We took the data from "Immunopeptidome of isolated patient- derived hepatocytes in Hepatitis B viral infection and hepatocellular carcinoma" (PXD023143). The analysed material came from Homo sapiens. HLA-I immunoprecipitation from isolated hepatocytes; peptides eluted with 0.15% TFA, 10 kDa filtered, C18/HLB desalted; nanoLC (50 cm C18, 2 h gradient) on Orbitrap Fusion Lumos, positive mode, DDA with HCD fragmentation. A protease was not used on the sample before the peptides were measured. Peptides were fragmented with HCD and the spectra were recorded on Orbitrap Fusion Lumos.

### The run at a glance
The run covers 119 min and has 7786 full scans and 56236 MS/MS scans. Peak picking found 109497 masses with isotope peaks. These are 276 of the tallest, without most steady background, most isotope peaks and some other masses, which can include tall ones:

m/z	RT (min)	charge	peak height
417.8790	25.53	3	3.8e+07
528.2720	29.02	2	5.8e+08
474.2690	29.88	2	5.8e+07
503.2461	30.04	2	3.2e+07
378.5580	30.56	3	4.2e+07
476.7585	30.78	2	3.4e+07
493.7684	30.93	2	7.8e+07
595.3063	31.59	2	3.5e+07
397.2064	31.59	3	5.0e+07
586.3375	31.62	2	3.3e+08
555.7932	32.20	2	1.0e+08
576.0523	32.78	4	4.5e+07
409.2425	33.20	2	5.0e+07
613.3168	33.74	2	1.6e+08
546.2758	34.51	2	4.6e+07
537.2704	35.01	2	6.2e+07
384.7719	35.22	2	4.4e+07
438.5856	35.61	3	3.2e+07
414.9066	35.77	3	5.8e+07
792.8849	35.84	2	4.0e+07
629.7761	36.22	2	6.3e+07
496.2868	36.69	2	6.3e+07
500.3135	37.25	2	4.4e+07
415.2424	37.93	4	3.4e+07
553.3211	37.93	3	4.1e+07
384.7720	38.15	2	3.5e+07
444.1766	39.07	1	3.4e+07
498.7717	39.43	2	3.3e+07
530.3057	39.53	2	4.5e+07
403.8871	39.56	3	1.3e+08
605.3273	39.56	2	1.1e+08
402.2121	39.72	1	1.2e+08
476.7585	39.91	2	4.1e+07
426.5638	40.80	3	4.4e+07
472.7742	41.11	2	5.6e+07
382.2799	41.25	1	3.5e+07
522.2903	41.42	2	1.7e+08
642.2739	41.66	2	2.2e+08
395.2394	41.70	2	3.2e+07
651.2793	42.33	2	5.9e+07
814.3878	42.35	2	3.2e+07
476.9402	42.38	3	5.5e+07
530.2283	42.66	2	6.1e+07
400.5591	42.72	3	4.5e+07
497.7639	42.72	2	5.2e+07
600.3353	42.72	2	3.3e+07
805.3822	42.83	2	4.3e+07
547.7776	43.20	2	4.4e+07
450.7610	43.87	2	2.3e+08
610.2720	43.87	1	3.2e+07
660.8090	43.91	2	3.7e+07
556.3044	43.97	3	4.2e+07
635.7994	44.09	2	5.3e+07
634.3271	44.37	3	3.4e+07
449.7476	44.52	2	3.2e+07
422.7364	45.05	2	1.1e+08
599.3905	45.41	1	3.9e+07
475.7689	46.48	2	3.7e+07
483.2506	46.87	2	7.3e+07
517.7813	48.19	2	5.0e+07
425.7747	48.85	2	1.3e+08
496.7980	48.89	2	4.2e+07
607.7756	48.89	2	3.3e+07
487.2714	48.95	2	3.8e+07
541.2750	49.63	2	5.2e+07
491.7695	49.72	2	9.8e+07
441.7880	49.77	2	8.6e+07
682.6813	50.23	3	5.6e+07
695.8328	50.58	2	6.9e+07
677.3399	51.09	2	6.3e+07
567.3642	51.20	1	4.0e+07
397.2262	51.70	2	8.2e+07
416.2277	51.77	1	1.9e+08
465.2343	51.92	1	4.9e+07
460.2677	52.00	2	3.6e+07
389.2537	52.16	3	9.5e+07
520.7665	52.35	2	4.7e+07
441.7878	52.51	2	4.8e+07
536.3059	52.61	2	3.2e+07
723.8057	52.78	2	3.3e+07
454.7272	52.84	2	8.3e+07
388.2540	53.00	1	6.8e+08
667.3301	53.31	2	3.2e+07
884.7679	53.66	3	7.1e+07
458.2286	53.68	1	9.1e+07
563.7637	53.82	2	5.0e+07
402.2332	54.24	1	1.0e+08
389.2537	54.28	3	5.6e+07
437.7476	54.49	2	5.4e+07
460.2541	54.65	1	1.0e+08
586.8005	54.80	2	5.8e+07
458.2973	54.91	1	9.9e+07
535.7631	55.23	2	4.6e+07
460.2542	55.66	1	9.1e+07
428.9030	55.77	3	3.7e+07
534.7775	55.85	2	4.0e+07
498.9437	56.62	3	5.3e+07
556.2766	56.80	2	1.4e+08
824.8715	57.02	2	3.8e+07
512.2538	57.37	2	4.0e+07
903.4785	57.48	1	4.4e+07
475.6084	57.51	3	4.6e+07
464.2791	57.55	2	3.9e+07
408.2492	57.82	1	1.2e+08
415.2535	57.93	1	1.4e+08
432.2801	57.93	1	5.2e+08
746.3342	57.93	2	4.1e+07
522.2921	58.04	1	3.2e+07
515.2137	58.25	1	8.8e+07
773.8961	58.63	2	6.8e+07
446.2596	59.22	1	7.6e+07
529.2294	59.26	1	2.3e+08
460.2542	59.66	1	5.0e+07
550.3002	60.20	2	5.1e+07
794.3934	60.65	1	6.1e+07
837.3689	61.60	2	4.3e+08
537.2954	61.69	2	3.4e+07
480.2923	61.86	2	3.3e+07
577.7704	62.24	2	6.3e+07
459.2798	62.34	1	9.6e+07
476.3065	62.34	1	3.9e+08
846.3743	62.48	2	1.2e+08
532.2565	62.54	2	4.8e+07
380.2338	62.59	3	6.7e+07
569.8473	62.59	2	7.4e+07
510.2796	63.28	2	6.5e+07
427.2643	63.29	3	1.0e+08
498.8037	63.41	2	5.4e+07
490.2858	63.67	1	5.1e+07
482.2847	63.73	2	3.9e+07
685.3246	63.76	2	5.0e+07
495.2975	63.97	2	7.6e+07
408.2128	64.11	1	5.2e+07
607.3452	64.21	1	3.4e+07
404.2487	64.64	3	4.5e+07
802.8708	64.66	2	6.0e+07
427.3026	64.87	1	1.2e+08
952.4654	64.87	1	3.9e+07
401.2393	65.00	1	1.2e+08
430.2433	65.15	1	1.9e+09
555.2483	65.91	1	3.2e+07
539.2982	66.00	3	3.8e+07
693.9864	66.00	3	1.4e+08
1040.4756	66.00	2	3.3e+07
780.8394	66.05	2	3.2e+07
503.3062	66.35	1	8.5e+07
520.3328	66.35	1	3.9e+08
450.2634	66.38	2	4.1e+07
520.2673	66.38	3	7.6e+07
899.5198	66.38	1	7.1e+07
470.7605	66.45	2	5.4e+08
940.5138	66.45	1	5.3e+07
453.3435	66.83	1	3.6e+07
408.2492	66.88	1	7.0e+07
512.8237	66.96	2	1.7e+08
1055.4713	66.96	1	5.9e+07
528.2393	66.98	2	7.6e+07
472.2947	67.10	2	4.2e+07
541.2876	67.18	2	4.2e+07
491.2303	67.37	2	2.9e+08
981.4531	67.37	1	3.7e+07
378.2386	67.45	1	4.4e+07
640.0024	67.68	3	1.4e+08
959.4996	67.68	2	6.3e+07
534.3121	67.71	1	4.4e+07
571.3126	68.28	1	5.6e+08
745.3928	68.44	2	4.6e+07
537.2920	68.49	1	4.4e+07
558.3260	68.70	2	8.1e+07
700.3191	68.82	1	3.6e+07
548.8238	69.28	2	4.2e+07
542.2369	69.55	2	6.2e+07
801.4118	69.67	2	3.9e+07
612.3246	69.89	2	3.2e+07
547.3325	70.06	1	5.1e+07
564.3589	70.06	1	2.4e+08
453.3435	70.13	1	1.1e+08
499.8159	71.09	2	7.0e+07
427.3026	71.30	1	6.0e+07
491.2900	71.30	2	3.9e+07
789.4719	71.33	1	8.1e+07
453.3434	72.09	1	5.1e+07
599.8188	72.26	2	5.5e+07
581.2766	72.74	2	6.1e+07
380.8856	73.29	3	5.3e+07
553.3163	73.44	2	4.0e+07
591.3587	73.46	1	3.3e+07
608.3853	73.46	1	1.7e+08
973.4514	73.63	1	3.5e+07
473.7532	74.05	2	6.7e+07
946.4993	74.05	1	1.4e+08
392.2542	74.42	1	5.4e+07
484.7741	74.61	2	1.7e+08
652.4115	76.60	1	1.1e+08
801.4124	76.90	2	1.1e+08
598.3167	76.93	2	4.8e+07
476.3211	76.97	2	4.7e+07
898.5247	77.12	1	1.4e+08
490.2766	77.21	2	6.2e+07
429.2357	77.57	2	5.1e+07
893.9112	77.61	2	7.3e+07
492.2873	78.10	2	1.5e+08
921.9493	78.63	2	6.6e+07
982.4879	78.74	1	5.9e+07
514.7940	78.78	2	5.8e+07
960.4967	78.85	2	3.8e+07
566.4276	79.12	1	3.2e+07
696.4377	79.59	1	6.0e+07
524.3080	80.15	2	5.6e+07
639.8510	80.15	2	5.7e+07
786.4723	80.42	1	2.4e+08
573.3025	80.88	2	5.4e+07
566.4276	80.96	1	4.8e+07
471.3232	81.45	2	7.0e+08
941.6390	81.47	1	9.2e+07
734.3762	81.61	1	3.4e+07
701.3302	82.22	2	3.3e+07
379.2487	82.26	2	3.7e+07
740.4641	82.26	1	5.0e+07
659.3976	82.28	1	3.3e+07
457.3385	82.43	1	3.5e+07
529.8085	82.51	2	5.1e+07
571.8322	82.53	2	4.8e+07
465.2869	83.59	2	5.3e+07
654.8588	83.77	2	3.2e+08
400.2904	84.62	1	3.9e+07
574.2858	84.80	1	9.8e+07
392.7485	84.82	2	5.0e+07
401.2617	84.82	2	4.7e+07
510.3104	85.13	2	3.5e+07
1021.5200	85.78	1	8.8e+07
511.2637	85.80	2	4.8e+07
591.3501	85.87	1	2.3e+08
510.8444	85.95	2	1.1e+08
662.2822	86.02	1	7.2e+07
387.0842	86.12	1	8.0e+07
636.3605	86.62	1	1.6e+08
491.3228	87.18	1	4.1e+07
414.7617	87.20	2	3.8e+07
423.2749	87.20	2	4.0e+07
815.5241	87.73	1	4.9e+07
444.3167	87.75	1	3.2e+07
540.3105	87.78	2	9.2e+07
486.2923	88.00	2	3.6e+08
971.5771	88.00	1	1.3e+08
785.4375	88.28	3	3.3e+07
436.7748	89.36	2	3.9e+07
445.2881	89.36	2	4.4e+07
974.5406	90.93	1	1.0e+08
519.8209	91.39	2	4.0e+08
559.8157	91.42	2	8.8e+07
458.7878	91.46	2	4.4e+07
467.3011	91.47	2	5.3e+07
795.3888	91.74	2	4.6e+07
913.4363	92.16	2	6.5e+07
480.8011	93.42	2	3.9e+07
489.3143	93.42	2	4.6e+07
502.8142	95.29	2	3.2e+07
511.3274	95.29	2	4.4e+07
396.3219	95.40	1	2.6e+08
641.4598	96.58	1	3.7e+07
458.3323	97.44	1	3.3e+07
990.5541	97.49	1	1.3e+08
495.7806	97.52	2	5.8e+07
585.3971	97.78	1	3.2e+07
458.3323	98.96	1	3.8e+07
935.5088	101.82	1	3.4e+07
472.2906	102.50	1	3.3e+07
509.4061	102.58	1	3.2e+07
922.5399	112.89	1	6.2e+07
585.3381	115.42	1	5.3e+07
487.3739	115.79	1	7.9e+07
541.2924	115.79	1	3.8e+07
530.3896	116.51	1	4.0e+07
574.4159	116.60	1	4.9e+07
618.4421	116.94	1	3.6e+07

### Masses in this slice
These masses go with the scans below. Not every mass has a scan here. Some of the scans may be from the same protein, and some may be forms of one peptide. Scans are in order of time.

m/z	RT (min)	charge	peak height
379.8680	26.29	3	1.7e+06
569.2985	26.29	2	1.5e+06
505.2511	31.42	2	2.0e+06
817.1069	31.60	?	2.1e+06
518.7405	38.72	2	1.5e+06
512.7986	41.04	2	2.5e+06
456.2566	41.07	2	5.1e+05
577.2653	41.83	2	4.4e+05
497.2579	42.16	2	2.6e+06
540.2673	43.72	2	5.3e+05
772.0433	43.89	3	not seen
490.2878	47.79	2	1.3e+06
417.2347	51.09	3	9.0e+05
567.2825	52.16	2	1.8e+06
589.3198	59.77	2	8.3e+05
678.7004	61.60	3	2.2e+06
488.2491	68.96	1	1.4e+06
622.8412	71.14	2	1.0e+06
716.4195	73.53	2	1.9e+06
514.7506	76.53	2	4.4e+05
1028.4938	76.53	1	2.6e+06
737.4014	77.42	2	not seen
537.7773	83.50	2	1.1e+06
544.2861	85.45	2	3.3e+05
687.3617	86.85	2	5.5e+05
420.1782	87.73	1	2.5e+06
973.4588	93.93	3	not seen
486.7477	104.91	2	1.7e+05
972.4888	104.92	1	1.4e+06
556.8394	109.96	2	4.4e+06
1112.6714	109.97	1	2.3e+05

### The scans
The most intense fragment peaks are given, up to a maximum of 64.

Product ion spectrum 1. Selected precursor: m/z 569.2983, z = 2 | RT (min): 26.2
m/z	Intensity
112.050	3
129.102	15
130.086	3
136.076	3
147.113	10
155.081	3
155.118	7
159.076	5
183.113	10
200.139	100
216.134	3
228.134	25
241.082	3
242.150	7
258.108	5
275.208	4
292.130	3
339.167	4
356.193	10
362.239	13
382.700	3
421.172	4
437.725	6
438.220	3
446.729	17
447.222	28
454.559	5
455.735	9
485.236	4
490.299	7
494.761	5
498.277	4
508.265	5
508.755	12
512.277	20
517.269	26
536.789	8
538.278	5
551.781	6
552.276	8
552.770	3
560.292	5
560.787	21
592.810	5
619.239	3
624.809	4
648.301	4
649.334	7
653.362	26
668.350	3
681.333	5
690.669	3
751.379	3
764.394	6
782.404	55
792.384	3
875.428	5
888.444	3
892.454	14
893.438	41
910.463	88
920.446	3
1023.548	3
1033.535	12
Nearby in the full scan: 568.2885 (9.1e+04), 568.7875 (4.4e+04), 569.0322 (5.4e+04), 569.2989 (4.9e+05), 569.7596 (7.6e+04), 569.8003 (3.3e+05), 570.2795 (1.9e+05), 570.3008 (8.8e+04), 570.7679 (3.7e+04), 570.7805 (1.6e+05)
Proposed peptide: NLQEYQSKK
P(correct): 99%
From: Succinate--CoA ligase [GDP-forming] subunit beta, mitochondrial (SUCLG2, Q96I99)
What each peak is:
m/z 129.10: y1-H2O
m/z 130.09: y1-NH3
m/z 136.08: imm(Y)
m/z 147.11: y1
m/z 200.14: a2
m/z 216.13: int. SK
m/z 228.13: b2
m/z 242.15: int. LQ
m/z 258.11: int. QE
m/z 275.21: y2
m/z 292.13: int. YQ
m/z 339.17: b3-NH3
m/z 356.19: b3
m/z 362.24: y3
m/z 382.70: y6-H2O++
m/z 421.17: int. QEY
m/z 446.73: y7-H2O++
m/z 447.22: y7-NH3++
m/z 455.74: y7++
m/z 485.24: b4
m/z 490.30: y4
m/z 512.28: y8++
m/z 560.29: precursor-H2O++
m/z 560.79: precursor-NH3++
m/z 648.30: b5
m/z 653.36: y5
m/z 764.39: y6-H2O
m/z 782.40: y6
m/z 892.45: y7-H2O
m/z 893.44: y7-NH3
m/z 910.46: y7
m/z 1023.55: y8

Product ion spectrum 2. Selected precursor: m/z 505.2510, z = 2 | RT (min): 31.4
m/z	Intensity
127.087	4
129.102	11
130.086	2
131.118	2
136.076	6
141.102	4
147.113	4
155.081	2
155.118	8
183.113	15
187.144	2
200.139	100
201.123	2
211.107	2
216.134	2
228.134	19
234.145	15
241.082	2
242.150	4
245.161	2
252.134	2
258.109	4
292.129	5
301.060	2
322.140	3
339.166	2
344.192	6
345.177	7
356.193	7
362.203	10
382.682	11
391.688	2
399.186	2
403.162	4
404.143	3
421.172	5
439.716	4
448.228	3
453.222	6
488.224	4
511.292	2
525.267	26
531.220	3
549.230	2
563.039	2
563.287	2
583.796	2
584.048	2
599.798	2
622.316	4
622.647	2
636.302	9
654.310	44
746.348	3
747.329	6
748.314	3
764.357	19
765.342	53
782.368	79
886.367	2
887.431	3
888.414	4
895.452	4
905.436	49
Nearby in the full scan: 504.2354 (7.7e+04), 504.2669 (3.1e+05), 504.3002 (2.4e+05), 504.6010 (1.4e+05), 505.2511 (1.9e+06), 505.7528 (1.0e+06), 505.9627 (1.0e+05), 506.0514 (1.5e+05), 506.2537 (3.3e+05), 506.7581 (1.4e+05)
Compared with scan 1, the neutral mass is about 128.09 Da lighter. Shared peaks include scan 1's b2, b3 and y1. Shifted by that mass: scan 1's y3 to 234.15 (y2 here), y4 to 362.20 (y3 here), y5 to 525.27 (y4 here), y6 to 654.31 (y5 here), y7 to 782.37 (y6 here).
Proposed peptide: NLQEYQSK
P(correct): 99%
From: Succinate--CoA ligase [GDP-forming] subunit beta, mitochondrial (SUCLG2, Q96I99)
What each peak is:
m/z 129.10: y1-H2O
m/z 130.09: y1-NH3
m/z 136.08: imm(Y)
m/z 147.11: y1
m/z 200.14: a2
m/z 211.11: b2-NH3
m/z 216.13: y2-H2O
m/z 228.13: b2
m/z 234.15: y2
m/z 242.15: int. LQ
m/z 258.11: int. QE
m/z 292.13: int. YQ
m/z 339.17: b3-NH3
m/z 344.19: y3-H2O
m/z 345.18: y3-NH3
m/z 356.19: b3
m/z 362.20: y3
m/z 382.68: y6-H2O++
m/z 391.69: y6++
m/z 403.16: int. QEY-H2O
m/z 421.17: int. QEY
m/z 439.72: y7-NH3++
m/z 448.23: y7++
m/z 525.27: y4
m/z 549.23: int. QEYQ
m/z 636.30: y5-H2O
m/z 654.31: y5
m/z 764.36: y6-H2O
m/z 765.34: y6-NH3
m/z 782.37: y6
m/z 895.45: y7

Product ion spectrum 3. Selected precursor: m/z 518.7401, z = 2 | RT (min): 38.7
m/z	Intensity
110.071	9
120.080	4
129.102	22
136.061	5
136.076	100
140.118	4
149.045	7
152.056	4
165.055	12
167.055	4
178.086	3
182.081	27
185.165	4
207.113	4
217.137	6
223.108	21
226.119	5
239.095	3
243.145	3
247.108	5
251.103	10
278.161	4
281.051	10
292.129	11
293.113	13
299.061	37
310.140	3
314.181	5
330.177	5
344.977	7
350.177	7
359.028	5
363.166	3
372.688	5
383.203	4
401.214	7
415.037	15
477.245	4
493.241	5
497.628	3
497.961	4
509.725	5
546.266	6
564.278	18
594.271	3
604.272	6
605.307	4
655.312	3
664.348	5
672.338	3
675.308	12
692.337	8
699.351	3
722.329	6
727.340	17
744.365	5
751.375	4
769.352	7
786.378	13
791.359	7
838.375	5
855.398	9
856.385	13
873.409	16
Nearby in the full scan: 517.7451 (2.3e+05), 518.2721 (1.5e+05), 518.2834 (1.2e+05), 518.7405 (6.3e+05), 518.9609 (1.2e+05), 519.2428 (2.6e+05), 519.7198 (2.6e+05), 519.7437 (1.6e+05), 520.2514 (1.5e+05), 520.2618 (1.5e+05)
Proposed peptide: YSNKAYQY
P(correct): 99%
From: GTPase IMAP family member 6 (GIMAP6, Q6P9H5)
What each peak is:
m/z 136.08: imm(Y)
m/z 182.08: y1
m/z 223.11: a2
m/z 243.15: int. NK
m/z 251.10: b2
m/z 292.13: y2-H2O
m/z 293.11: y2-NH3
m/z 310.14: y2
m/z 314.18: int. NKA
m/z 330.18: int. SNK
m/z 363.17: int. AYQ
m/z 401.21: int. SNKA
m/z 477.25: int. NKAY
m/z 493.24: b4
m/z 546.27: b5-H2O
m/z 564.28: b5
m/z 655.31: y5-NH3
m/z 672.34: y5
m/z 699.35: a6
m/z 727.34: b6
m/z 769.35: y6-NH3
m/z 786.38: y6
m/z 838.38: b7-NH3
m/z 855.40: b7
m/z 856.39: y7-NH3
m/z 873.41: y7

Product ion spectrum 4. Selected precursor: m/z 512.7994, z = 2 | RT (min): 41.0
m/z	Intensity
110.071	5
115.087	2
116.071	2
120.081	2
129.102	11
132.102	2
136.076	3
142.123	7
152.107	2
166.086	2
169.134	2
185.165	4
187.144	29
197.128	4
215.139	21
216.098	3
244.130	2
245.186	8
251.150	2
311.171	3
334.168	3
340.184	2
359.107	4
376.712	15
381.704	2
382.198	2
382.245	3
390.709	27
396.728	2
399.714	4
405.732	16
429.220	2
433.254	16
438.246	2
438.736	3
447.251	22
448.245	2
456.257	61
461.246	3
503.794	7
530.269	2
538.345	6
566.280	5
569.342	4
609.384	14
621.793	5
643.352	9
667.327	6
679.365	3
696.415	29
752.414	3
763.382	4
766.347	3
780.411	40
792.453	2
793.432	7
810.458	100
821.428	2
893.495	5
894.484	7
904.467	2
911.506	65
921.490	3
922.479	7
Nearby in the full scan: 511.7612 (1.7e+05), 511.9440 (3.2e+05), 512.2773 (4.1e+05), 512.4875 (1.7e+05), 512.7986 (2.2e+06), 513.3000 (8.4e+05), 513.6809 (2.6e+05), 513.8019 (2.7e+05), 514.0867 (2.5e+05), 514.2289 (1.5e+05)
Proposed peptide: ITNSARHLL
P(correct): 99%
From: Serine/threonine-protein kinase Sgk1 (SGK1, O00141)
What each peak is:
m/z 110.07: imm(H)
m/z 132.10: y1
m/z 187.14: a2
m/z 197.13: b2-H2O
m/z 215.14: b2
m/z 216.10: int. TN
m/z 245.19: y2
m/z 251.15: int. HL
m/z 311.17: b3-H2O
m/z 381.70: b7-H2O++
m/z 382.20: b7-NH3++
m/z 382.25: y3
m/z 390.71: b7++
m/z 396.73: y7-H2O++
m/z 405.73: y7++
m/z 429.22: int. NSAR
m/z 438.25: b8-H2O++
m/z 438.74: b8-NH3++
m/z 447.25: b8++
m/z 456.26: y8++
m/z 503.79: precursor-H2O++
m/z 538.35: y4
m/z 609.38: y5
m/z 643.35: b6
m/z 696.42: y6
m/z 752.41: a7
m/z 763.38: b7-NH3
m/z 780.41: b7
m/z 792.45: y7-H2O
m/z 793.43: y7-NH3
m/z 810.46: y7
m/z 893.50: b8
m/z 894.48: y8-NH3
m/z 911.51: y8

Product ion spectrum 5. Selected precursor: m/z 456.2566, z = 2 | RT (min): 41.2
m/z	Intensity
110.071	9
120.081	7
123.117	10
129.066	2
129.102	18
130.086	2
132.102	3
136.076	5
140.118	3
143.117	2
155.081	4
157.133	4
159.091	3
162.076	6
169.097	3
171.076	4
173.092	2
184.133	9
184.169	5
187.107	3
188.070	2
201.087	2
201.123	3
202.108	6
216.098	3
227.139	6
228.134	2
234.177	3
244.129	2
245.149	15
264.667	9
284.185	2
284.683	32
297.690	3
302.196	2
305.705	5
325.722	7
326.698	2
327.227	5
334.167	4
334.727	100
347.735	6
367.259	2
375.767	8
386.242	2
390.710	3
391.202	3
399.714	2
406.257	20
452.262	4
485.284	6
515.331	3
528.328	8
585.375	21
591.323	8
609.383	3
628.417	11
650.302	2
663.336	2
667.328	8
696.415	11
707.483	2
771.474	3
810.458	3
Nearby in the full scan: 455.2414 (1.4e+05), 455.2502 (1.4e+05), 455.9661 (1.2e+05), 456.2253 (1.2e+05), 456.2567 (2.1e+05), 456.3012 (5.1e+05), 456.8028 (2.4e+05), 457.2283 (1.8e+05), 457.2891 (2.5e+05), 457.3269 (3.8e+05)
Against scan 4, the neutral mass is about 113.09 Da lighter. Recurring here: scan 4's y1, y5, y6 and y7. Moved by the same mass, divided by the ion's charge: scan 4's b7 to 667.33 (b6 here), b7++ to 334.17 (b6++ here), b8++ to 390.71 (b7++ here).
Proposed peptide: TNSARHLL
P(correct): 85%
Alternative assignments: other (15%)
From: Serine/threonine-protein kinase Sgk1 (SGK1, O00141)
What each peak is:
m/z 110.07: imm(H)
m/z 132.10: y1
m/z 216.10: b2
m/z 334.17: b6++
m/z 390.71: b7++
m/z 609.38: y5
m/z 650.30: b6-NH3
m/z 667.33: b6
m/z 696.42: y6
m/z 810.46: y7

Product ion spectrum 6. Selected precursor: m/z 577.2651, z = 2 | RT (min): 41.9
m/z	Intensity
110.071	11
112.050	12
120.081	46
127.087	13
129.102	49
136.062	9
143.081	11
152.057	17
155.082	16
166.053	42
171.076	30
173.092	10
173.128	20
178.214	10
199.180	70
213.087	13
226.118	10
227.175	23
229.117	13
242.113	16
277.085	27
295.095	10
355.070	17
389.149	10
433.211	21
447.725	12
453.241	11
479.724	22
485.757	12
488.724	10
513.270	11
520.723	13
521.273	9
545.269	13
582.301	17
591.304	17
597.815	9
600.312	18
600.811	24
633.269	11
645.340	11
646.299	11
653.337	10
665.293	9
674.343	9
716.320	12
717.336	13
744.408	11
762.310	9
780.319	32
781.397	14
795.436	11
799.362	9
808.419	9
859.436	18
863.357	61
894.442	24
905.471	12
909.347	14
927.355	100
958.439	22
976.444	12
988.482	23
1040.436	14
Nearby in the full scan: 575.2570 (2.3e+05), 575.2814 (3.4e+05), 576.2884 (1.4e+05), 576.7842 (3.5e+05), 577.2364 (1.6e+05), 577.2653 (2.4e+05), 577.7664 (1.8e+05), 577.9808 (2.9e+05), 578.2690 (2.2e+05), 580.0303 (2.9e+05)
Proposed peptide: SEEMRLLEM[Oxidation]
P(correct): 50%
Alternative assignments: other (50%)
From: Inositol 1,4,5-trisphosphate receptor-interacting protein-like 1 (ITPRIPL1, Q6GPH6), if the peptide is right
What each peak is:
m/z 166.05: y1
m/z 277.09: y2-H2O
m/z 295.10: y2
m/z 521.27: y4
m/z 545.27: precursor-CH4SO++
m/z 633.27: b5
m/z 744.41: y6-CH4SO
m/z 808.42: y6
m/z 859.44: b7
m/z 988.48: b8

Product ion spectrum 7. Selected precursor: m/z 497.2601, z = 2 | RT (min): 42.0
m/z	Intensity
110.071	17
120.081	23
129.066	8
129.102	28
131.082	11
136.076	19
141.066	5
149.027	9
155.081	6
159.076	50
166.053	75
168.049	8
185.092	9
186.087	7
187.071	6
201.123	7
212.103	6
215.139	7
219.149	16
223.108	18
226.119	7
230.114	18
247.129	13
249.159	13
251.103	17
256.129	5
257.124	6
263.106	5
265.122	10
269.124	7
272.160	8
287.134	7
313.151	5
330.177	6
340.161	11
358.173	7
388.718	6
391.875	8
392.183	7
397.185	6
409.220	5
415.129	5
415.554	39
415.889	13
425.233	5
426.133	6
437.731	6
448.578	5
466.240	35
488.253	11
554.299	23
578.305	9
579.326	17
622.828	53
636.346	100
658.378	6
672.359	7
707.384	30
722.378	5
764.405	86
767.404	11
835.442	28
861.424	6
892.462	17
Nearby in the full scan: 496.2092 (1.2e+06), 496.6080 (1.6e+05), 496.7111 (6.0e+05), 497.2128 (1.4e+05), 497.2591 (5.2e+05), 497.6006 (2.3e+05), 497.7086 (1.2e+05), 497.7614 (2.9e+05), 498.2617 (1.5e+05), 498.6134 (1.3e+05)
Proposed peptide: TGAGAGLGRAY
P(correct): 99%
From: Peroxisomal multifunctional enzyme type 2 (HSD17B4, P51659)
What each peak is:
m/z 129.07: int. GA
m/z 131.08: a2
m/z 136.08: imm(Y)
m/z 141.07: b2-H2O
m/z 159.08: b2
m/z 186.09: int. GAG
m/z 212.10: b3-H2O
m/z 230.11: b3
m/z 257.12: int. GAGA
m/z 269.12: b4-H2O
m/z 287.13: b4
m/z 330.18: a5
m/z 340.16: b5-H2O
m/z 358.17: b5
m/z 397.19: b6-H2O
m/z 409.22: y3
m/z 466.24: y4
m/z 488.25: precursor-H2O++
m/z 579.33: y5
m/z 636.35: y6
m/z 707.38: y7
m/z 764.41: y8
m/z 835.44: y9
m/z 892.46: y10

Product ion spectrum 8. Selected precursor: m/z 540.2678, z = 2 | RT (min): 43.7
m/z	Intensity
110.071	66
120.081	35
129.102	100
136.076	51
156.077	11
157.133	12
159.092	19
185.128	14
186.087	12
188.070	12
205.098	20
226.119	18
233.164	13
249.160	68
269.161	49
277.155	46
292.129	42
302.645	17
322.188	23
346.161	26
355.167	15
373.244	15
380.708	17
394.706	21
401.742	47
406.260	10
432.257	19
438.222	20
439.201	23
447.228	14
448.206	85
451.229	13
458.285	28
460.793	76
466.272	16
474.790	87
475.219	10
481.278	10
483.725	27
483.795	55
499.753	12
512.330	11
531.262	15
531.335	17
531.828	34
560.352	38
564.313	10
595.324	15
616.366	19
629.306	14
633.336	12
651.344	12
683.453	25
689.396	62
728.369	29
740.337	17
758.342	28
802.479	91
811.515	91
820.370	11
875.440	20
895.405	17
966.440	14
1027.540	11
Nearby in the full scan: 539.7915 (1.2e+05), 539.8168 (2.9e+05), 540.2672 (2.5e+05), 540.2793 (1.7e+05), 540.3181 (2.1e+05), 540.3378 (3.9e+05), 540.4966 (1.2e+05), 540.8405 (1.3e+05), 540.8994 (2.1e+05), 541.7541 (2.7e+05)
Proposed peptide: IAHEISHSW
P(correct): 99%
From: Leukotriene A-4 hydrolase (LTA4H, P09960)
What each peak is:
m/z 110.07: imm(H)
m/z 157.13: a2
m/z 159.09: imm(W)
m/z 185.13: b2
m/z 205.10: y1
m/z 226.12: b4++
m/z 292.13: y2
m/z 322.19: b3
m/z 394.71: b7++
m/z 438.22: b8++
m/z 439.20: y7-H2O++
m/z 448.21: y7++
m/z 451.23: b4
m/z 483.73: y8++
m/z 531.26: precursor-H2O++
m/z 564.31: b5
m/z 629.31: y5
m/z 633.34: b6-H2O
m/z 651.34: b6
m/z 740.34: y6-H2O
m/z 758.34: y6
m/z 875.44: b8
m/z 895.41: y7
m/z 966.44: y8
Probable second peptide in the scan: YLLEKSRAV/2 at m/z 539.82, with b2 277.16, y4 432.26, y5 560.35, y6 689.40, y7 802.48

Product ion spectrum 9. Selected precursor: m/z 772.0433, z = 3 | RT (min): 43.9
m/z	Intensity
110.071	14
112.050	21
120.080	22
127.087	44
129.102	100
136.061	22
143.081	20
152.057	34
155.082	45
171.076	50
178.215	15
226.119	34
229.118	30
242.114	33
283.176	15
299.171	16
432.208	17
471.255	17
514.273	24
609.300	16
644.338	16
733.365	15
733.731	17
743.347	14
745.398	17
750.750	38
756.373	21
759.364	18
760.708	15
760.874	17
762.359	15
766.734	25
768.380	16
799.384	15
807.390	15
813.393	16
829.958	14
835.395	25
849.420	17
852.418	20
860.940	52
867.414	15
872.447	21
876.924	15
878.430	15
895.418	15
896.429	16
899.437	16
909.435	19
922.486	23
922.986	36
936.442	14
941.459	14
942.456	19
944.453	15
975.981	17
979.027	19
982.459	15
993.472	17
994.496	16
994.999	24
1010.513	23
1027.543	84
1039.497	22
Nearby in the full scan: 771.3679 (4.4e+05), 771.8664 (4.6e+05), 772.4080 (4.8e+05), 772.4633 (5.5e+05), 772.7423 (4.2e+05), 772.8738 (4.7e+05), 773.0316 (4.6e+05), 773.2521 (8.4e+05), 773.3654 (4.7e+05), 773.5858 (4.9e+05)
Proposed peptide: unknown

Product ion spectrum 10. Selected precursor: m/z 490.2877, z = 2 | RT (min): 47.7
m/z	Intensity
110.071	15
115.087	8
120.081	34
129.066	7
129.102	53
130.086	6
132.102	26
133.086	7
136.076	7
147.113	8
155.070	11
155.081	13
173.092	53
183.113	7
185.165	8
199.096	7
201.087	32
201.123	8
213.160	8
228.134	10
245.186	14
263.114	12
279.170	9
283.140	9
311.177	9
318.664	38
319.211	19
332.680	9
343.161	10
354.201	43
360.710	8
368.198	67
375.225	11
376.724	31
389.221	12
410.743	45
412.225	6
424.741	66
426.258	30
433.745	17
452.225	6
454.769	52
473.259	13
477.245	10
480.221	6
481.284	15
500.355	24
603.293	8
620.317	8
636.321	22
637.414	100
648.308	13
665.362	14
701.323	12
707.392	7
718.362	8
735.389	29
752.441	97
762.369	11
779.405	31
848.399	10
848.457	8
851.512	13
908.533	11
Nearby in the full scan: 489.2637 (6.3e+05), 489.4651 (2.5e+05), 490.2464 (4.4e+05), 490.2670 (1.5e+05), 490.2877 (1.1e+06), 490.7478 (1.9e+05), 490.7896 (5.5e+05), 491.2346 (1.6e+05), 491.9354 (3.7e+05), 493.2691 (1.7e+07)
Proposed peptide: AGVDHRVIL
P(correct): 99%
From: Proteasome subunit beta type-9 (PSMB9, P28065)
What each peak is:
m/z 110.07: imm(H)
m/z 129.07: b2
m/z 132.10: y1
m/z 185.17: int. VI-CO
m/z 213.16: int. VI
m/z 228.13: b3
m/z 245.19: y2
m/z 318.66: b6++
m/z 319.21: y5++
m/z 343.16: b4
m/z 368.20: b7++
m/z 376.72: y6++
m/z 424.74: b8++
m/z 426.26: y7++
m/z 452.23: a5
m/z 454.77: y8++
m/z 480.22: b5
m/z 481.28: precursor-H2O++
m/z 500.36: y4
m/z 636.32: b6
m/z 637.41: y5
m/z 707.39: a7
m/z 718.36: b7-NH3
m/z 735.39: b7
m/z 752.44: y6
m/z 851.51: y7
m/z 908.53: y8

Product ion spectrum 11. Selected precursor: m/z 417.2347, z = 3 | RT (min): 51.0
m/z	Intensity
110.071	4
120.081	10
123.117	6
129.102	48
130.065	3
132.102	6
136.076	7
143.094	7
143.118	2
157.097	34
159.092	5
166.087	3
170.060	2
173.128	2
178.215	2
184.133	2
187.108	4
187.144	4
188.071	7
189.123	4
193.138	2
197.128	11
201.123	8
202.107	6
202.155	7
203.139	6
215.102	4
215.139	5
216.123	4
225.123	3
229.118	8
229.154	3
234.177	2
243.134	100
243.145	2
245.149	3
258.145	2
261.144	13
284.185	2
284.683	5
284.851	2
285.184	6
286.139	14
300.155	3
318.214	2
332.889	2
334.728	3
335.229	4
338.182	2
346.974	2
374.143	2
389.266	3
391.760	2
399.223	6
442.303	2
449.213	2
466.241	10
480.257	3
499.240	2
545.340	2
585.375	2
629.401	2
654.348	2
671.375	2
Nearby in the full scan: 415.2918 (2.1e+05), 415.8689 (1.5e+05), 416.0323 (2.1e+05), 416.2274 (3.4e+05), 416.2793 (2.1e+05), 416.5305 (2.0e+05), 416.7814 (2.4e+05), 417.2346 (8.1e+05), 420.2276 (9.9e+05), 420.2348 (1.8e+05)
Proposed peptide: KTLVDNIQRY
P(correct): 90%
From: Phosphatidylinositol 3,4,5-trisphosphate-dependent Rac exchanger 1 protein (PREX1, Q8TCU6)
What each peak is:
m/z 136.08: imm(Y)
m/z 202.16: a2
m/z 338.18: y2
m/z 442.30: b4
m/z 449.21: y3-NH3
m/z 466.24: y3
m/z 654.35: b6-NH3
m/z 671.38: b6

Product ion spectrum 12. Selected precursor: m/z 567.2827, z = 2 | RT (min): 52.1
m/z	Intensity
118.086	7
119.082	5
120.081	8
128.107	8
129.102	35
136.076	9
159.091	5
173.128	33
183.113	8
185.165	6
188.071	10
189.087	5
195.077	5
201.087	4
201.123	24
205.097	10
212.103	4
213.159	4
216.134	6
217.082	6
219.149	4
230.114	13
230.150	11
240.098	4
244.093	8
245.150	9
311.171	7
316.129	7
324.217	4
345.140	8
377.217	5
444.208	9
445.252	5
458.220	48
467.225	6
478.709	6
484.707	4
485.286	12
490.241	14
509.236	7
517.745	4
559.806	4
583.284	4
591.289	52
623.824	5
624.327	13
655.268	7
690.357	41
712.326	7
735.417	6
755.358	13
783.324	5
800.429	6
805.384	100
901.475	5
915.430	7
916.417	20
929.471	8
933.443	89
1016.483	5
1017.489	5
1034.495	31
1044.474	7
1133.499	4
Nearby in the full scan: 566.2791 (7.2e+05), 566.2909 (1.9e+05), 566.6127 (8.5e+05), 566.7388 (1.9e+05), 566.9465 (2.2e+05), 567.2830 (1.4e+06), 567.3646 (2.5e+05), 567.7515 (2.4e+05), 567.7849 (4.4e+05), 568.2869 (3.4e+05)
Proposed peptide: VTQDVTREW
P(correct): 99%
From: Angiopoietin-1 receptor (TEK, Q02763)
What each peak is:
m/z 159.09: imm(W)
m/z 173.13: a2
m/z 183.11: b2-H2O
m/z 201.12: b2
m/z 205.10: y1
m/z 212.10: int. TQ-H2O
m/z 230.11: int. TQ
m/z 244.09: int. QD
m/z 311.17: b3-H2O
m/z 316.13: y2-H2O
m/z 345.14: int. TQD
m/z 444.21: b4
m/z 458.22: y7-H2O++
m/z 467.23: y7++
m/z 490.24: y3
m/z 509.24: y8-NH3++
m/z 517.75: y8++
m/z 591.29: y4
m/z 690.36: y5
m/z 800.43: b7
m/z 805.38: y6
m/z 901.48: a8
m/z 915.43: y7-H2O
m/z 916.42: y7-NH3
m/z 929.47: b8
m/z 933.44: y7
m/z 1016.48: y8-H2O
m/z 1017.49: y8-H2O isotope
m/z 1034.50: y8

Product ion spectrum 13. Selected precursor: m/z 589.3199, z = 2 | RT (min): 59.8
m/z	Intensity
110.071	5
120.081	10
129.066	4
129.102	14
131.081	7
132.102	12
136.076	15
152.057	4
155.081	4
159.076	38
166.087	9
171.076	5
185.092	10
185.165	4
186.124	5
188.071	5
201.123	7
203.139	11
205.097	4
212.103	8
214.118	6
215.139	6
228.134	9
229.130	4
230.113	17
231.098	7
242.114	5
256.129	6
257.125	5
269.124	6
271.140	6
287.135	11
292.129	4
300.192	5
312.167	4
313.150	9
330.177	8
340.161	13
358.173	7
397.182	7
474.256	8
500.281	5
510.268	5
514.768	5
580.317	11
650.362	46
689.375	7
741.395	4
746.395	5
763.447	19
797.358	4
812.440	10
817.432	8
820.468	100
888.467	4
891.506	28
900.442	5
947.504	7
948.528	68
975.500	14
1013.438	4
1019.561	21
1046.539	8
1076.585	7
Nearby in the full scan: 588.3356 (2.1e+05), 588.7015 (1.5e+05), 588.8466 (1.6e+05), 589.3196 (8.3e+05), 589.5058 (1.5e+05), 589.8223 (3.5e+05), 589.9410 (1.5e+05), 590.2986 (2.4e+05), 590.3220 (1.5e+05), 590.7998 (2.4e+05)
Compared with scan 7, the neutral mass is about 184.12 Da heavier. Shared peaks include that scan's b2, b3, b4 and b5. Shifted by that mass: scan 7's y4 to 650.36 (y6 here), y5 to 763.45 (y7 here), y6 to 820.47 (y8 here), y7 to 891.51 (y9 here), y8 to 948.53 (y10 here).
Proposed peptide: TGAGAGLGRAYAL
P(correct): 99%
From: Peroxisomal multifunctional enzyme type 2 (HSD17B4, P51659)
What each peak is:
m/z 129.07: int. GA
m/z 131.08: a2
m/z 132.10: y1
m/z 136.08: imm(Y)
m/z 159.08: b2
m/z 203.14: y2
m/z 212.10: b3-H2O
m/z 228.13: int. GLG
m/z 230.11: b3
m/z 257.13: int. GAGA
m/z 269.12: b4-H2O
m/z 287.14: b4
m/z 330.18: a5
m/z 340.16: b5-H2O
m/z 358.17: b5
m/z 397.18: b6-H2O
m/z 510.27: b7-H2O
m/z 514.77: b12-H2O++
m/z 580.32: precursor-H2O++
m/z 650.36: y6
m/z 741.40: b9
m/z 763.45: y7
m/z 812.44: b10
m/z 820.47: y8
m/z 891.51: y9
m/z 947.50: a11
m/z 948.53: y10
m/z 975.50: b11
m/z 1019.56: y11
m/z 1046.54: b12
m/z 1076.59: y12

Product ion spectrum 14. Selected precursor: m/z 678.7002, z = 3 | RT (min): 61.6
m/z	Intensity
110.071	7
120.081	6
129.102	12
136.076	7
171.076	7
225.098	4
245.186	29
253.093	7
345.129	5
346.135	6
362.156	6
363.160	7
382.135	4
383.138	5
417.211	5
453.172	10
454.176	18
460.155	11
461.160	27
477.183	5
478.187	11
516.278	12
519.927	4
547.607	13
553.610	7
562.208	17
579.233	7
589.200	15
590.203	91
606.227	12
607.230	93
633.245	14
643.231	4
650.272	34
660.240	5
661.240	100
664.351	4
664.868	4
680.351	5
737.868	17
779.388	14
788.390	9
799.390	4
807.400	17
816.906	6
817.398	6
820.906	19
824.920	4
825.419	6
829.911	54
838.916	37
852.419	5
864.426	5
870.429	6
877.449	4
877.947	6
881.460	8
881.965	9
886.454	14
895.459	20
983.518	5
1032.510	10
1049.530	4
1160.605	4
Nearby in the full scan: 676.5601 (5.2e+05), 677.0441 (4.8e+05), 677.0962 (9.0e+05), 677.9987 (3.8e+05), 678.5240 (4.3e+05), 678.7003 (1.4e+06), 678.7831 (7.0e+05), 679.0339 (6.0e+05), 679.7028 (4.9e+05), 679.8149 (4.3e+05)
Proposed peptide: SGSGKVYQGPAKGAADTTIIL
P(correct): 99%
From: Peroxisomal multifunctional enzyme type 2 (HSD17B4, P51659)
What each peak is:
m/z 136.08: imm(Y)
m/z 245.19: y2
m/z 417.21: b5
m/z 516.28: b6
m/z 680.35: b15++
m/z 737.87: b16++
m/z 779.39: b17-H2O++
m/z 788.39: b17++
m/z 807.40: b8
m/z 829.91: b18-H2O++
m/z 838.92: b18++
m/z 864.43: b9
m/z 886.45: b19-H2O++
m/z 895.46: b19++
m/z 1032.51: b11
m/z 1160.61: b12

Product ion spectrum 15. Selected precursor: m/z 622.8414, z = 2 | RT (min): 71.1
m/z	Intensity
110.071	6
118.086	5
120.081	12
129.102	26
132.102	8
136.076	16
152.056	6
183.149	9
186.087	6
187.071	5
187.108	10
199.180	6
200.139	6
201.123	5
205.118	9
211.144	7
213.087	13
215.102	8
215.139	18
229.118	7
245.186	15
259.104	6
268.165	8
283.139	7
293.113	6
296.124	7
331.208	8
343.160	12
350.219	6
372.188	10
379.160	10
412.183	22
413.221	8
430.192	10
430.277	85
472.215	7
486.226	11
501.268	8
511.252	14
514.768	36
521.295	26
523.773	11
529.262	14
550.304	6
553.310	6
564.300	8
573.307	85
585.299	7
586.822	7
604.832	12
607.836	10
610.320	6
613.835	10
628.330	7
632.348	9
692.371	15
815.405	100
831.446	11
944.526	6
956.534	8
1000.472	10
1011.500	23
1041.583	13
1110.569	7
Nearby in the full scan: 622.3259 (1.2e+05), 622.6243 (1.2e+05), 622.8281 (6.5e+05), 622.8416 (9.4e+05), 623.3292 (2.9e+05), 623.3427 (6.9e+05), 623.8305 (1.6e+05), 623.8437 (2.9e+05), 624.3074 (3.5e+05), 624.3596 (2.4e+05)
Proposed peptide: [Acetyl]-GSPLRFDGRVV
P(correct): 99%
From: Peroxisomal multifunctional enzyme type 2 (HSD17B4, P51659)
What each peak is:
m/z 118.09: y1
m/z 120.08: imm(F)
m/z 183.15: int. PL-CO
m/z 187.07: b2
m/z 211.14: int. PL
m/z 430.28: y4
m/z 514.77: b9++
m/z 521.30: y9-NH3++
m/z 553.31: b5
m/z 564.30: b10++
m/z 613.84: precursor-H2O++
m/z 692.37: y6
m/z 815.41: b7
m/z 831.45: y7-NH3
m/z 944.53: y8-NH3
m/z 1011.50: b9-NH3
m/z 1041.58: y9-NH3
m/z 1110.57: b10-NH3

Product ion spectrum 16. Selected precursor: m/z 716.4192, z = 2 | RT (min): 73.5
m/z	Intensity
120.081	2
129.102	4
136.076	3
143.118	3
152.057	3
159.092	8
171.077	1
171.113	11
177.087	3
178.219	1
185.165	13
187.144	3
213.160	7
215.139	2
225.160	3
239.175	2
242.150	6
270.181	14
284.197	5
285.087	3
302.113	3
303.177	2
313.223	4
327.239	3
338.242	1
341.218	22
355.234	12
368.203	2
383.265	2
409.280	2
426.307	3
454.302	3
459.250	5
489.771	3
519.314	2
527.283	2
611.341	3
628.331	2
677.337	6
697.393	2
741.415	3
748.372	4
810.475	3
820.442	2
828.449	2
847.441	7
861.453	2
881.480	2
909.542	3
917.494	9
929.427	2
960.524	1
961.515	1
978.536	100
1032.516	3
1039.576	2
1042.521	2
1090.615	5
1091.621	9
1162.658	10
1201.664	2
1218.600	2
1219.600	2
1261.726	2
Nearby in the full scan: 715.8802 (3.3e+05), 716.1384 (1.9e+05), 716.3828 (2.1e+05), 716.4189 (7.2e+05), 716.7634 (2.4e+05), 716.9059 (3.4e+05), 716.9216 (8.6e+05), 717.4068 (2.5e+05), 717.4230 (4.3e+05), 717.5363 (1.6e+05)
Proposed peptide: VAVAIPNRPPDAVL
P(correct): 99%
From: Peroxisomal multifunctional enzyme type 2 (HSD17B4, P51659)
What each peak is:
m/z 143.12: a2
m/z 171.11: b2
m/z 213.16: y2-H2O
m/z 242.15: int. AVA
m/z 270.18: b3
m/z 284.20: y3-H2O
m/z 313.22: a4
m/z 341.22: b4
m/z 355.23: int. AVAI
m/z 368.20: int. PNR
m/z 426.31: a5
m/z 454.30: b5
m/z 489.77: y9++
m/z 611.34: y6
m/z 677.34: int. PNRPPD
m/z 881.48: y8
m/z 960.52: y9-H2O
m/z 961.52: y9-NH3
m/z 978.54: y9
m/z 1091.62: y10
m/z 1162.66: y11
m/z 1201.66: b12
m/z 1261.73: y12

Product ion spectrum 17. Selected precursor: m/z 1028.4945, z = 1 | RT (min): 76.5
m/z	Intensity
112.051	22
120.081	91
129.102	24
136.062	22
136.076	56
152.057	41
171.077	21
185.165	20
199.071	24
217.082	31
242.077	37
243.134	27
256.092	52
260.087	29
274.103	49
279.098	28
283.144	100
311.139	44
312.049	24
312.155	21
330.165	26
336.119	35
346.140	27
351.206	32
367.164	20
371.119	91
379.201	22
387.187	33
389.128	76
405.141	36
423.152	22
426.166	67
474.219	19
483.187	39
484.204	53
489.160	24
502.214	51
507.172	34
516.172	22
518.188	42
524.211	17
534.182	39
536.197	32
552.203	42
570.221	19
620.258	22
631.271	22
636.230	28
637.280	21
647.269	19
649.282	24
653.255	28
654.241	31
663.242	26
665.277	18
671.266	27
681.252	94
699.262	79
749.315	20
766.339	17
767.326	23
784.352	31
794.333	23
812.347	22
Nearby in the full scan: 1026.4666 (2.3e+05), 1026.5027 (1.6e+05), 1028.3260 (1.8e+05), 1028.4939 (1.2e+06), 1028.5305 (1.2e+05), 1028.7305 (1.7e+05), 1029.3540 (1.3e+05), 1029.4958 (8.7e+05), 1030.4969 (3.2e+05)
Proposed peptide: FYDGSEIVV
P(correct): 99%
From: Inter-alpha-trypsin inhibitor heavy chain H3 (ITIH3, Q06033)
What each peak is:
m/z 120.08: imm(F)
m/z 136.08: imm(Y)
m/z 242.08: int. DGS-H2O
m/z 256.09: int. GSE-H2O
m/z 260.09: int. DGS
m/z 274.10: int. GSE
m/z 283.14: a2
m/z 311.14: b2
m/z 312.16: int. SEI-H2O
m/z 330.17: int. SEI
m/z 336.12: int. YDG
m/z 387.19: int. GSEI
m/z 389.13: int. DGSE
m/z 423.15: int. YDGS
m/z 426.17: b3
m/z 483.19: b4
m/z 552.20: b5-H2O
m/z 570.22: b5
m/z 671.27: a6
m/z 681.25: b6-H2O
m/z 699.26: b6
m/z 784.35: a7
m/z 794.33: b7-H2O
m/z 812.35: b7

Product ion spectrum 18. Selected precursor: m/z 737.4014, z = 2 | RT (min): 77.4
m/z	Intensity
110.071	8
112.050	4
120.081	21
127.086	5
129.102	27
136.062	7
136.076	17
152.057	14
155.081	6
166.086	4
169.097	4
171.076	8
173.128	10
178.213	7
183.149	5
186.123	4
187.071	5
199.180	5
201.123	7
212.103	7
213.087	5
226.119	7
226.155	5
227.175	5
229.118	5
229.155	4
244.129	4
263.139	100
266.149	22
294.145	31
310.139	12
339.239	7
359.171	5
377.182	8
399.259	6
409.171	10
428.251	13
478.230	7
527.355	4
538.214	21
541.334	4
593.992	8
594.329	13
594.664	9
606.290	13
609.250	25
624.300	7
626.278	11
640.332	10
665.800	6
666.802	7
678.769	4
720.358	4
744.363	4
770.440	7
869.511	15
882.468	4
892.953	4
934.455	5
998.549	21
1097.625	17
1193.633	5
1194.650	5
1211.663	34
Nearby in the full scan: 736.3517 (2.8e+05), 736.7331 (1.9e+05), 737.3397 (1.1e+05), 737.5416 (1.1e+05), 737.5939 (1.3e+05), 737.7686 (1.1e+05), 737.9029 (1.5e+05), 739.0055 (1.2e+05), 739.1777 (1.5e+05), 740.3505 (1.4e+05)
Proposed peptide: LKIDATQVEVNPF
P(correct): 99%
From: Succinate--CoA ligase [GDP-forming] subunit beta, mitochondrial (SUCLG2, Q96I99)
What each peak is:
m/z 120.08: imm(F)
m/z 166.09: y1
m/z 263.14: y2
m/z 359.17: y3-H2O
m/z 377.18: y3
m/z 428.25: int. KIDA
m/z 541.33: b5
m/z 770.44: b7
m/z 869.51: b8
m/z 998.55: b9
m/z 1097.63: b10
m/z 1211.66: b11

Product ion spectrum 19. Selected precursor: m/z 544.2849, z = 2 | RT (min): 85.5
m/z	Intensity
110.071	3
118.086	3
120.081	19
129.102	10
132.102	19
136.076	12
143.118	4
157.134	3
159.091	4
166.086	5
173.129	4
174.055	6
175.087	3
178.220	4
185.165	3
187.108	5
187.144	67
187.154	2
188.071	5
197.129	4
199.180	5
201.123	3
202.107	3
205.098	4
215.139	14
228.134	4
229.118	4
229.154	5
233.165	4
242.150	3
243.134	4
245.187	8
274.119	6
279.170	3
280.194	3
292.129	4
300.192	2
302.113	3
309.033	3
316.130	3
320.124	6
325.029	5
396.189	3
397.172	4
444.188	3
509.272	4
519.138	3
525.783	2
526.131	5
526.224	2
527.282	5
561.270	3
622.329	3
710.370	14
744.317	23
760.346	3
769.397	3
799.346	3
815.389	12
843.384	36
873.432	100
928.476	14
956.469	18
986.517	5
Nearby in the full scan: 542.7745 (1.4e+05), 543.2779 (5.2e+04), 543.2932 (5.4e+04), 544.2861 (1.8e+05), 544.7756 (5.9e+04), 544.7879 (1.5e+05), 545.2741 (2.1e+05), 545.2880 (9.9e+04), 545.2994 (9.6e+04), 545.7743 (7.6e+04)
Proposed peptide: TIANNDVDLI
P(correct): 40%
Alternative assignments: TLLSSQQDPV (20%); other (40%)
More than one peptide fits the precursor and some of the fragments.
What each peak is for the leading candidate:
m/z 132.10: y1
m/z 187.14: a2
m/z 197.13: b2-H2O
m/z 201.12: int. DL-CO
m/z 215.14: b2
m/z 229.12: int. DL
m/z 245.19: y2
m/z 815.39: a8
m/z 843.38: b8
m/z 873.43: y8
m/z 928.48: a9
m/z 956.47: b9
m/z 986.52: y9

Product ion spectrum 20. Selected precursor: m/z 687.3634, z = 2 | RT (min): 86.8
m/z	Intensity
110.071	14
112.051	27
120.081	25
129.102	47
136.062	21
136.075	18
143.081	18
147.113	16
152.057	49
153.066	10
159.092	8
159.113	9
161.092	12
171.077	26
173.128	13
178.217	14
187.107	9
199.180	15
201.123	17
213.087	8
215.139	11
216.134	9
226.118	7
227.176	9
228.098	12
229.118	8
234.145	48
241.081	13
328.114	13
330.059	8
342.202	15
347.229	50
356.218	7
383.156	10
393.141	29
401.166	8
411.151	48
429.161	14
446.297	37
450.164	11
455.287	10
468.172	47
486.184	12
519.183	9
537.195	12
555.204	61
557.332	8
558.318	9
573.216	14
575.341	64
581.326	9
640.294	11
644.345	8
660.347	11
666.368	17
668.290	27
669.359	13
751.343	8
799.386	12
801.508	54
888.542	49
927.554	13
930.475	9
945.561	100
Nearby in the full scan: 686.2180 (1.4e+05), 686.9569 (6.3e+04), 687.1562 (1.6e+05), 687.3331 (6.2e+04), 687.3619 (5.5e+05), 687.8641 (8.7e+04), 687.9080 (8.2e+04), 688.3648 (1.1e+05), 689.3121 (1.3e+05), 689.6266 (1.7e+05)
Proposed peptide: [Gln->pyro-Glu]-QESTGSIIEVLSK
P(correct): 99%
From: Peroxisomal multifunctional enzyme type 2 (HSD17B4, P51659)
What each peak is:
m/z 129.10: y1-H2O
m/z 147.11: y1
m/z 173.13: int. SI-CO
m/z 199.18: int. II-CO
m/z 201.12: int. SI
m/z 213.09: a2
m/z 216.13: y2-H2O
m/z 227.18: int. II
m/z 229.12: int. EV
m/z 234.15: y2
m/z 241.08: b2
m/z 328.11: b3
m/z 342.20: int. IEV
m/z 347.23: y3
m/z 356.22: int. IIE
m/z 401.17: a4
m/z 411.15: b4-H2O
m/z 429.16: b4
m/z 446.30: y4
m/z 455.29: int. IIEV
m/z 468.17: b5-H2O
m/z 486.18: b5
m/z 555.20: b6-H2O
m/z 557.33: y5-H2O
m/z 558.32: y5-NH3
m/z 573.22: b6
m/z 575.34: y5
m/z 668.29: b7-H2O
m/z 799.39: b8
m/z 801.51: y7
m/z 888.54: y8
m/z 927.55: y9-H2O
m/z 945.56: y9

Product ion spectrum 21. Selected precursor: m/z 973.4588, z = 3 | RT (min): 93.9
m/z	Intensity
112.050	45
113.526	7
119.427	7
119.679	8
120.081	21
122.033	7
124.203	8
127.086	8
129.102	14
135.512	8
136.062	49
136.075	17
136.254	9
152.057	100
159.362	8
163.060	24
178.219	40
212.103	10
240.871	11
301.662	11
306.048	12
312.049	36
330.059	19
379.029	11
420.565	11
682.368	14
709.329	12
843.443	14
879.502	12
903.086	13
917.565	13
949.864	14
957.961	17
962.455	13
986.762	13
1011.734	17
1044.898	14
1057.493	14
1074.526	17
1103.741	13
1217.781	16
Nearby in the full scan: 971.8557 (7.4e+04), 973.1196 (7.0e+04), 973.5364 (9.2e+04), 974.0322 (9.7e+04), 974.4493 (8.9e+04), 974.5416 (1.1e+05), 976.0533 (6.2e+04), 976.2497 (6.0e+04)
Proposed peptide: not identified

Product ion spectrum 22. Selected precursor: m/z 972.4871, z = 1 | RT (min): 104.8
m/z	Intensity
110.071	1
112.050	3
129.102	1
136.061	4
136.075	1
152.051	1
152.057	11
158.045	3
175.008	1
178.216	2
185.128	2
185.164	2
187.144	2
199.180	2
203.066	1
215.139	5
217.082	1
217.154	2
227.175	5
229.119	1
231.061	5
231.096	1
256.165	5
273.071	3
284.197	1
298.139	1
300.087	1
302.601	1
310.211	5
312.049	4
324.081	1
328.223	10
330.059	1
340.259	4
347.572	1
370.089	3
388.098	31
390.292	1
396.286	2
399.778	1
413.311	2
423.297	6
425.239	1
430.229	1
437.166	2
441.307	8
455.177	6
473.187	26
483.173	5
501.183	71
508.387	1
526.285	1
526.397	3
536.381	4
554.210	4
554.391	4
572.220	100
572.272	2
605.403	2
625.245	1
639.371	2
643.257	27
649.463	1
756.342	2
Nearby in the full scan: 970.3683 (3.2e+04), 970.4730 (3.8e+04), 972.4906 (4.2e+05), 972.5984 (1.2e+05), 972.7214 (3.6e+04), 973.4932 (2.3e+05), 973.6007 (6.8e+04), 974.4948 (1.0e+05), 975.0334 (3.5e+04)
Proposed peptide: [Acetyl]-DDDIAALVV
P(correct): 99%
From: Actin, cytoplasmic 1 (ACTB, P60709)
What each peak is:
m/z 158.05: b1
m/z 185.13: int. IA
m/z 203.07: int. DD-CO
m/z 217.15: y2
m/z 229.12: int. DI
m/z 231.06: int. DD
m/z 256.17: int. IAA
m/z 273.07: b2
m/z 284.20: int. ALV
m/z 388.10: b3
m/z 473.19: a4
m/z 483.17: b4-H2O
m/z 501.18: b4
m/z 554.21: b5-H2O
m/z 572.22: b5
m/z 625.25: b6-H2O
m/z 643.26: b6
m/z 756.34: b7

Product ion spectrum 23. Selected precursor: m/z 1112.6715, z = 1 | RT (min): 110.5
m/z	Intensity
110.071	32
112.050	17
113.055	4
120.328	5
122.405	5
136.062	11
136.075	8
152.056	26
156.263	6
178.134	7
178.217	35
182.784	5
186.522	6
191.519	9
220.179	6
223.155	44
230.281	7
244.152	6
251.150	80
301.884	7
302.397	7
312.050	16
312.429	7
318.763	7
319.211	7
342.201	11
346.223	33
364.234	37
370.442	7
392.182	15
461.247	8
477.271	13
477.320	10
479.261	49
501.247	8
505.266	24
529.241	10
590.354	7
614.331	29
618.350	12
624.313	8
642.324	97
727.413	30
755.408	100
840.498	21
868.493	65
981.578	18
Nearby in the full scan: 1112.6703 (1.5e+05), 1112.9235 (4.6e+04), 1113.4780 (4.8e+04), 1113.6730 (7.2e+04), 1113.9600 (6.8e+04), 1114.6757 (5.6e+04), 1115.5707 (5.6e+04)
Proposed peptide: HLIDYLLLL
P(correct): 99%
From: Kallistatin (SERPINA4, P29622)
What each peak is:
m/z 110.07: imm(H)
m/z 136.08: imm(Y)
m/z 223.16: a2
m/z 251.15: b2
m/z 342.20: int. LID
m/z 364.23: b3
m/z 392.18: int. IDY
m/z 461.25: b4-H2O
m/z 479.26: b4
m/z 505.27: int. LIDY
m/z 614.33: a5
m/z 624.31: b5-H2O
m/z 642.32: b5
m/z 727.41: a6
m/z 755.41: b6
m/z 840.50: a7
m/z 868.49: b7
m/z 981.58: b8

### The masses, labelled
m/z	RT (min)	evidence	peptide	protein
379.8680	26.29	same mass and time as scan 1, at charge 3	NLQEYQSKK	SUCLG2
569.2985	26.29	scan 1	NLQEYQSKK	SUCLG2
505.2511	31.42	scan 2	NLQEYQSK	SUCLG2
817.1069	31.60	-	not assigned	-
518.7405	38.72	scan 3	YSNKAYQY	GIMAP6
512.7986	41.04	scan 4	ITNSARHLL	SGK1
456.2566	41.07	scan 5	TNSARHLL	SGK1
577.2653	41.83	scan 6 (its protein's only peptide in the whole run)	SEEMRLLEM[Oxidation] (uncertain)	ITPRIPL1, if the peptide is right (rests on one peptide)
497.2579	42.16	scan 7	TGAGAGLGRAY	HSD17B4
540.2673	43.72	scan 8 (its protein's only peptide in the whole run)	IAHEISHSW	LTA4H (rests on one peptide)
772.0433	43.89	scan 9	not assigned	-
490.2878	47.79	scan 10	AGVDHRVIL	PSMB9
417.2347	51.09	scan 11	KTLVDNIQRY	PREX1
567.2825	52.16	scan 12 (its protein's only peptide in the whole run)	VTQDVTREW	TEK (rests on one peptide)
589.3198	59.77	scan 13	TGAGAGLGRAYAL	HSD17B4
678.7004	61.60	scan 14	SGSGKVYQGPAKGAADTTIIL	HSD17B4
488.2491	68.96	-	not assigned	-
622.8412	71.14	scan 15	[Acetyl]-GSPLRFDGRVV	HSD17B4
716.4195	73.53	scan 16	VAVAIPNRPPDAVL	HSD17B4
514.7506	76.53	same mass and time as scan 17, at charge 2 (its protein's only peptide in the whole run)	FYDGSEIVV	ITIH3 (rests on one peptide)
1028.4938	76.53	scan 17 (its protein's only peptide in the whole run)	FYDGSEIVV	ITIH3 (rests on one peptide)
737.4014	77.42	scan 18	LKIDATQVEVNPF	SUCLG2
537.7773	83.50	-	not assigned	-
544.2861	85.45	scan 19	TIANNDVDLI (only a guess)	-
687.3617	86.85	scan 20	[Gln->pyro-Glu]-QESTGSIIEVLSK	HSD17B4
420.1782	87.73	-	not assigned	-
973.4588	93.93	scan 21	not assigned	-
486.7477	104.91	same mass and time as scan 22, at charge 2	[Acetyl]-DDDIAALVV	ACTB
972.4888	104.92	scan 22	[Acetyl]-DDDIAALVV	ACTB
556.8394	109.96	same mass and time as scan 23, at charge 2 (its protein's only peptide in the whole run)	HLIDYLLLL	SERPINA4 (rests on one peptide)
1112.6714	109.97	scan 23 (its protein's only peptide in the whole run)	HLIDYLLLL	SERPINA4 (rests on one peptide)

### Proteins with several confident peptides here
- Scans 1, 2 and 18: 3 peptides of Succinate--CoA ligase [GDP-forming] subunit beta, mitochondrial (SUCLG2, Q96I99). These scans cover residues 39-47 and 233-245 of its 432 residues.
- Scans 4 and 5: 2 peptides of Serine/threonine-protein kinase Sgk1 (SGK1, O00141). These scans cover residues 320-328 of its 431 residues.
- Scans 7, 13, 14, 15, 16 and 20: 6 peptides of Peroxisomal multifunctional enzyme type 2 (HSD17B4, P51659). These scans cover residues 2-12, 15-27, 289-301, 480-493 and 670-690 of its 736 residues.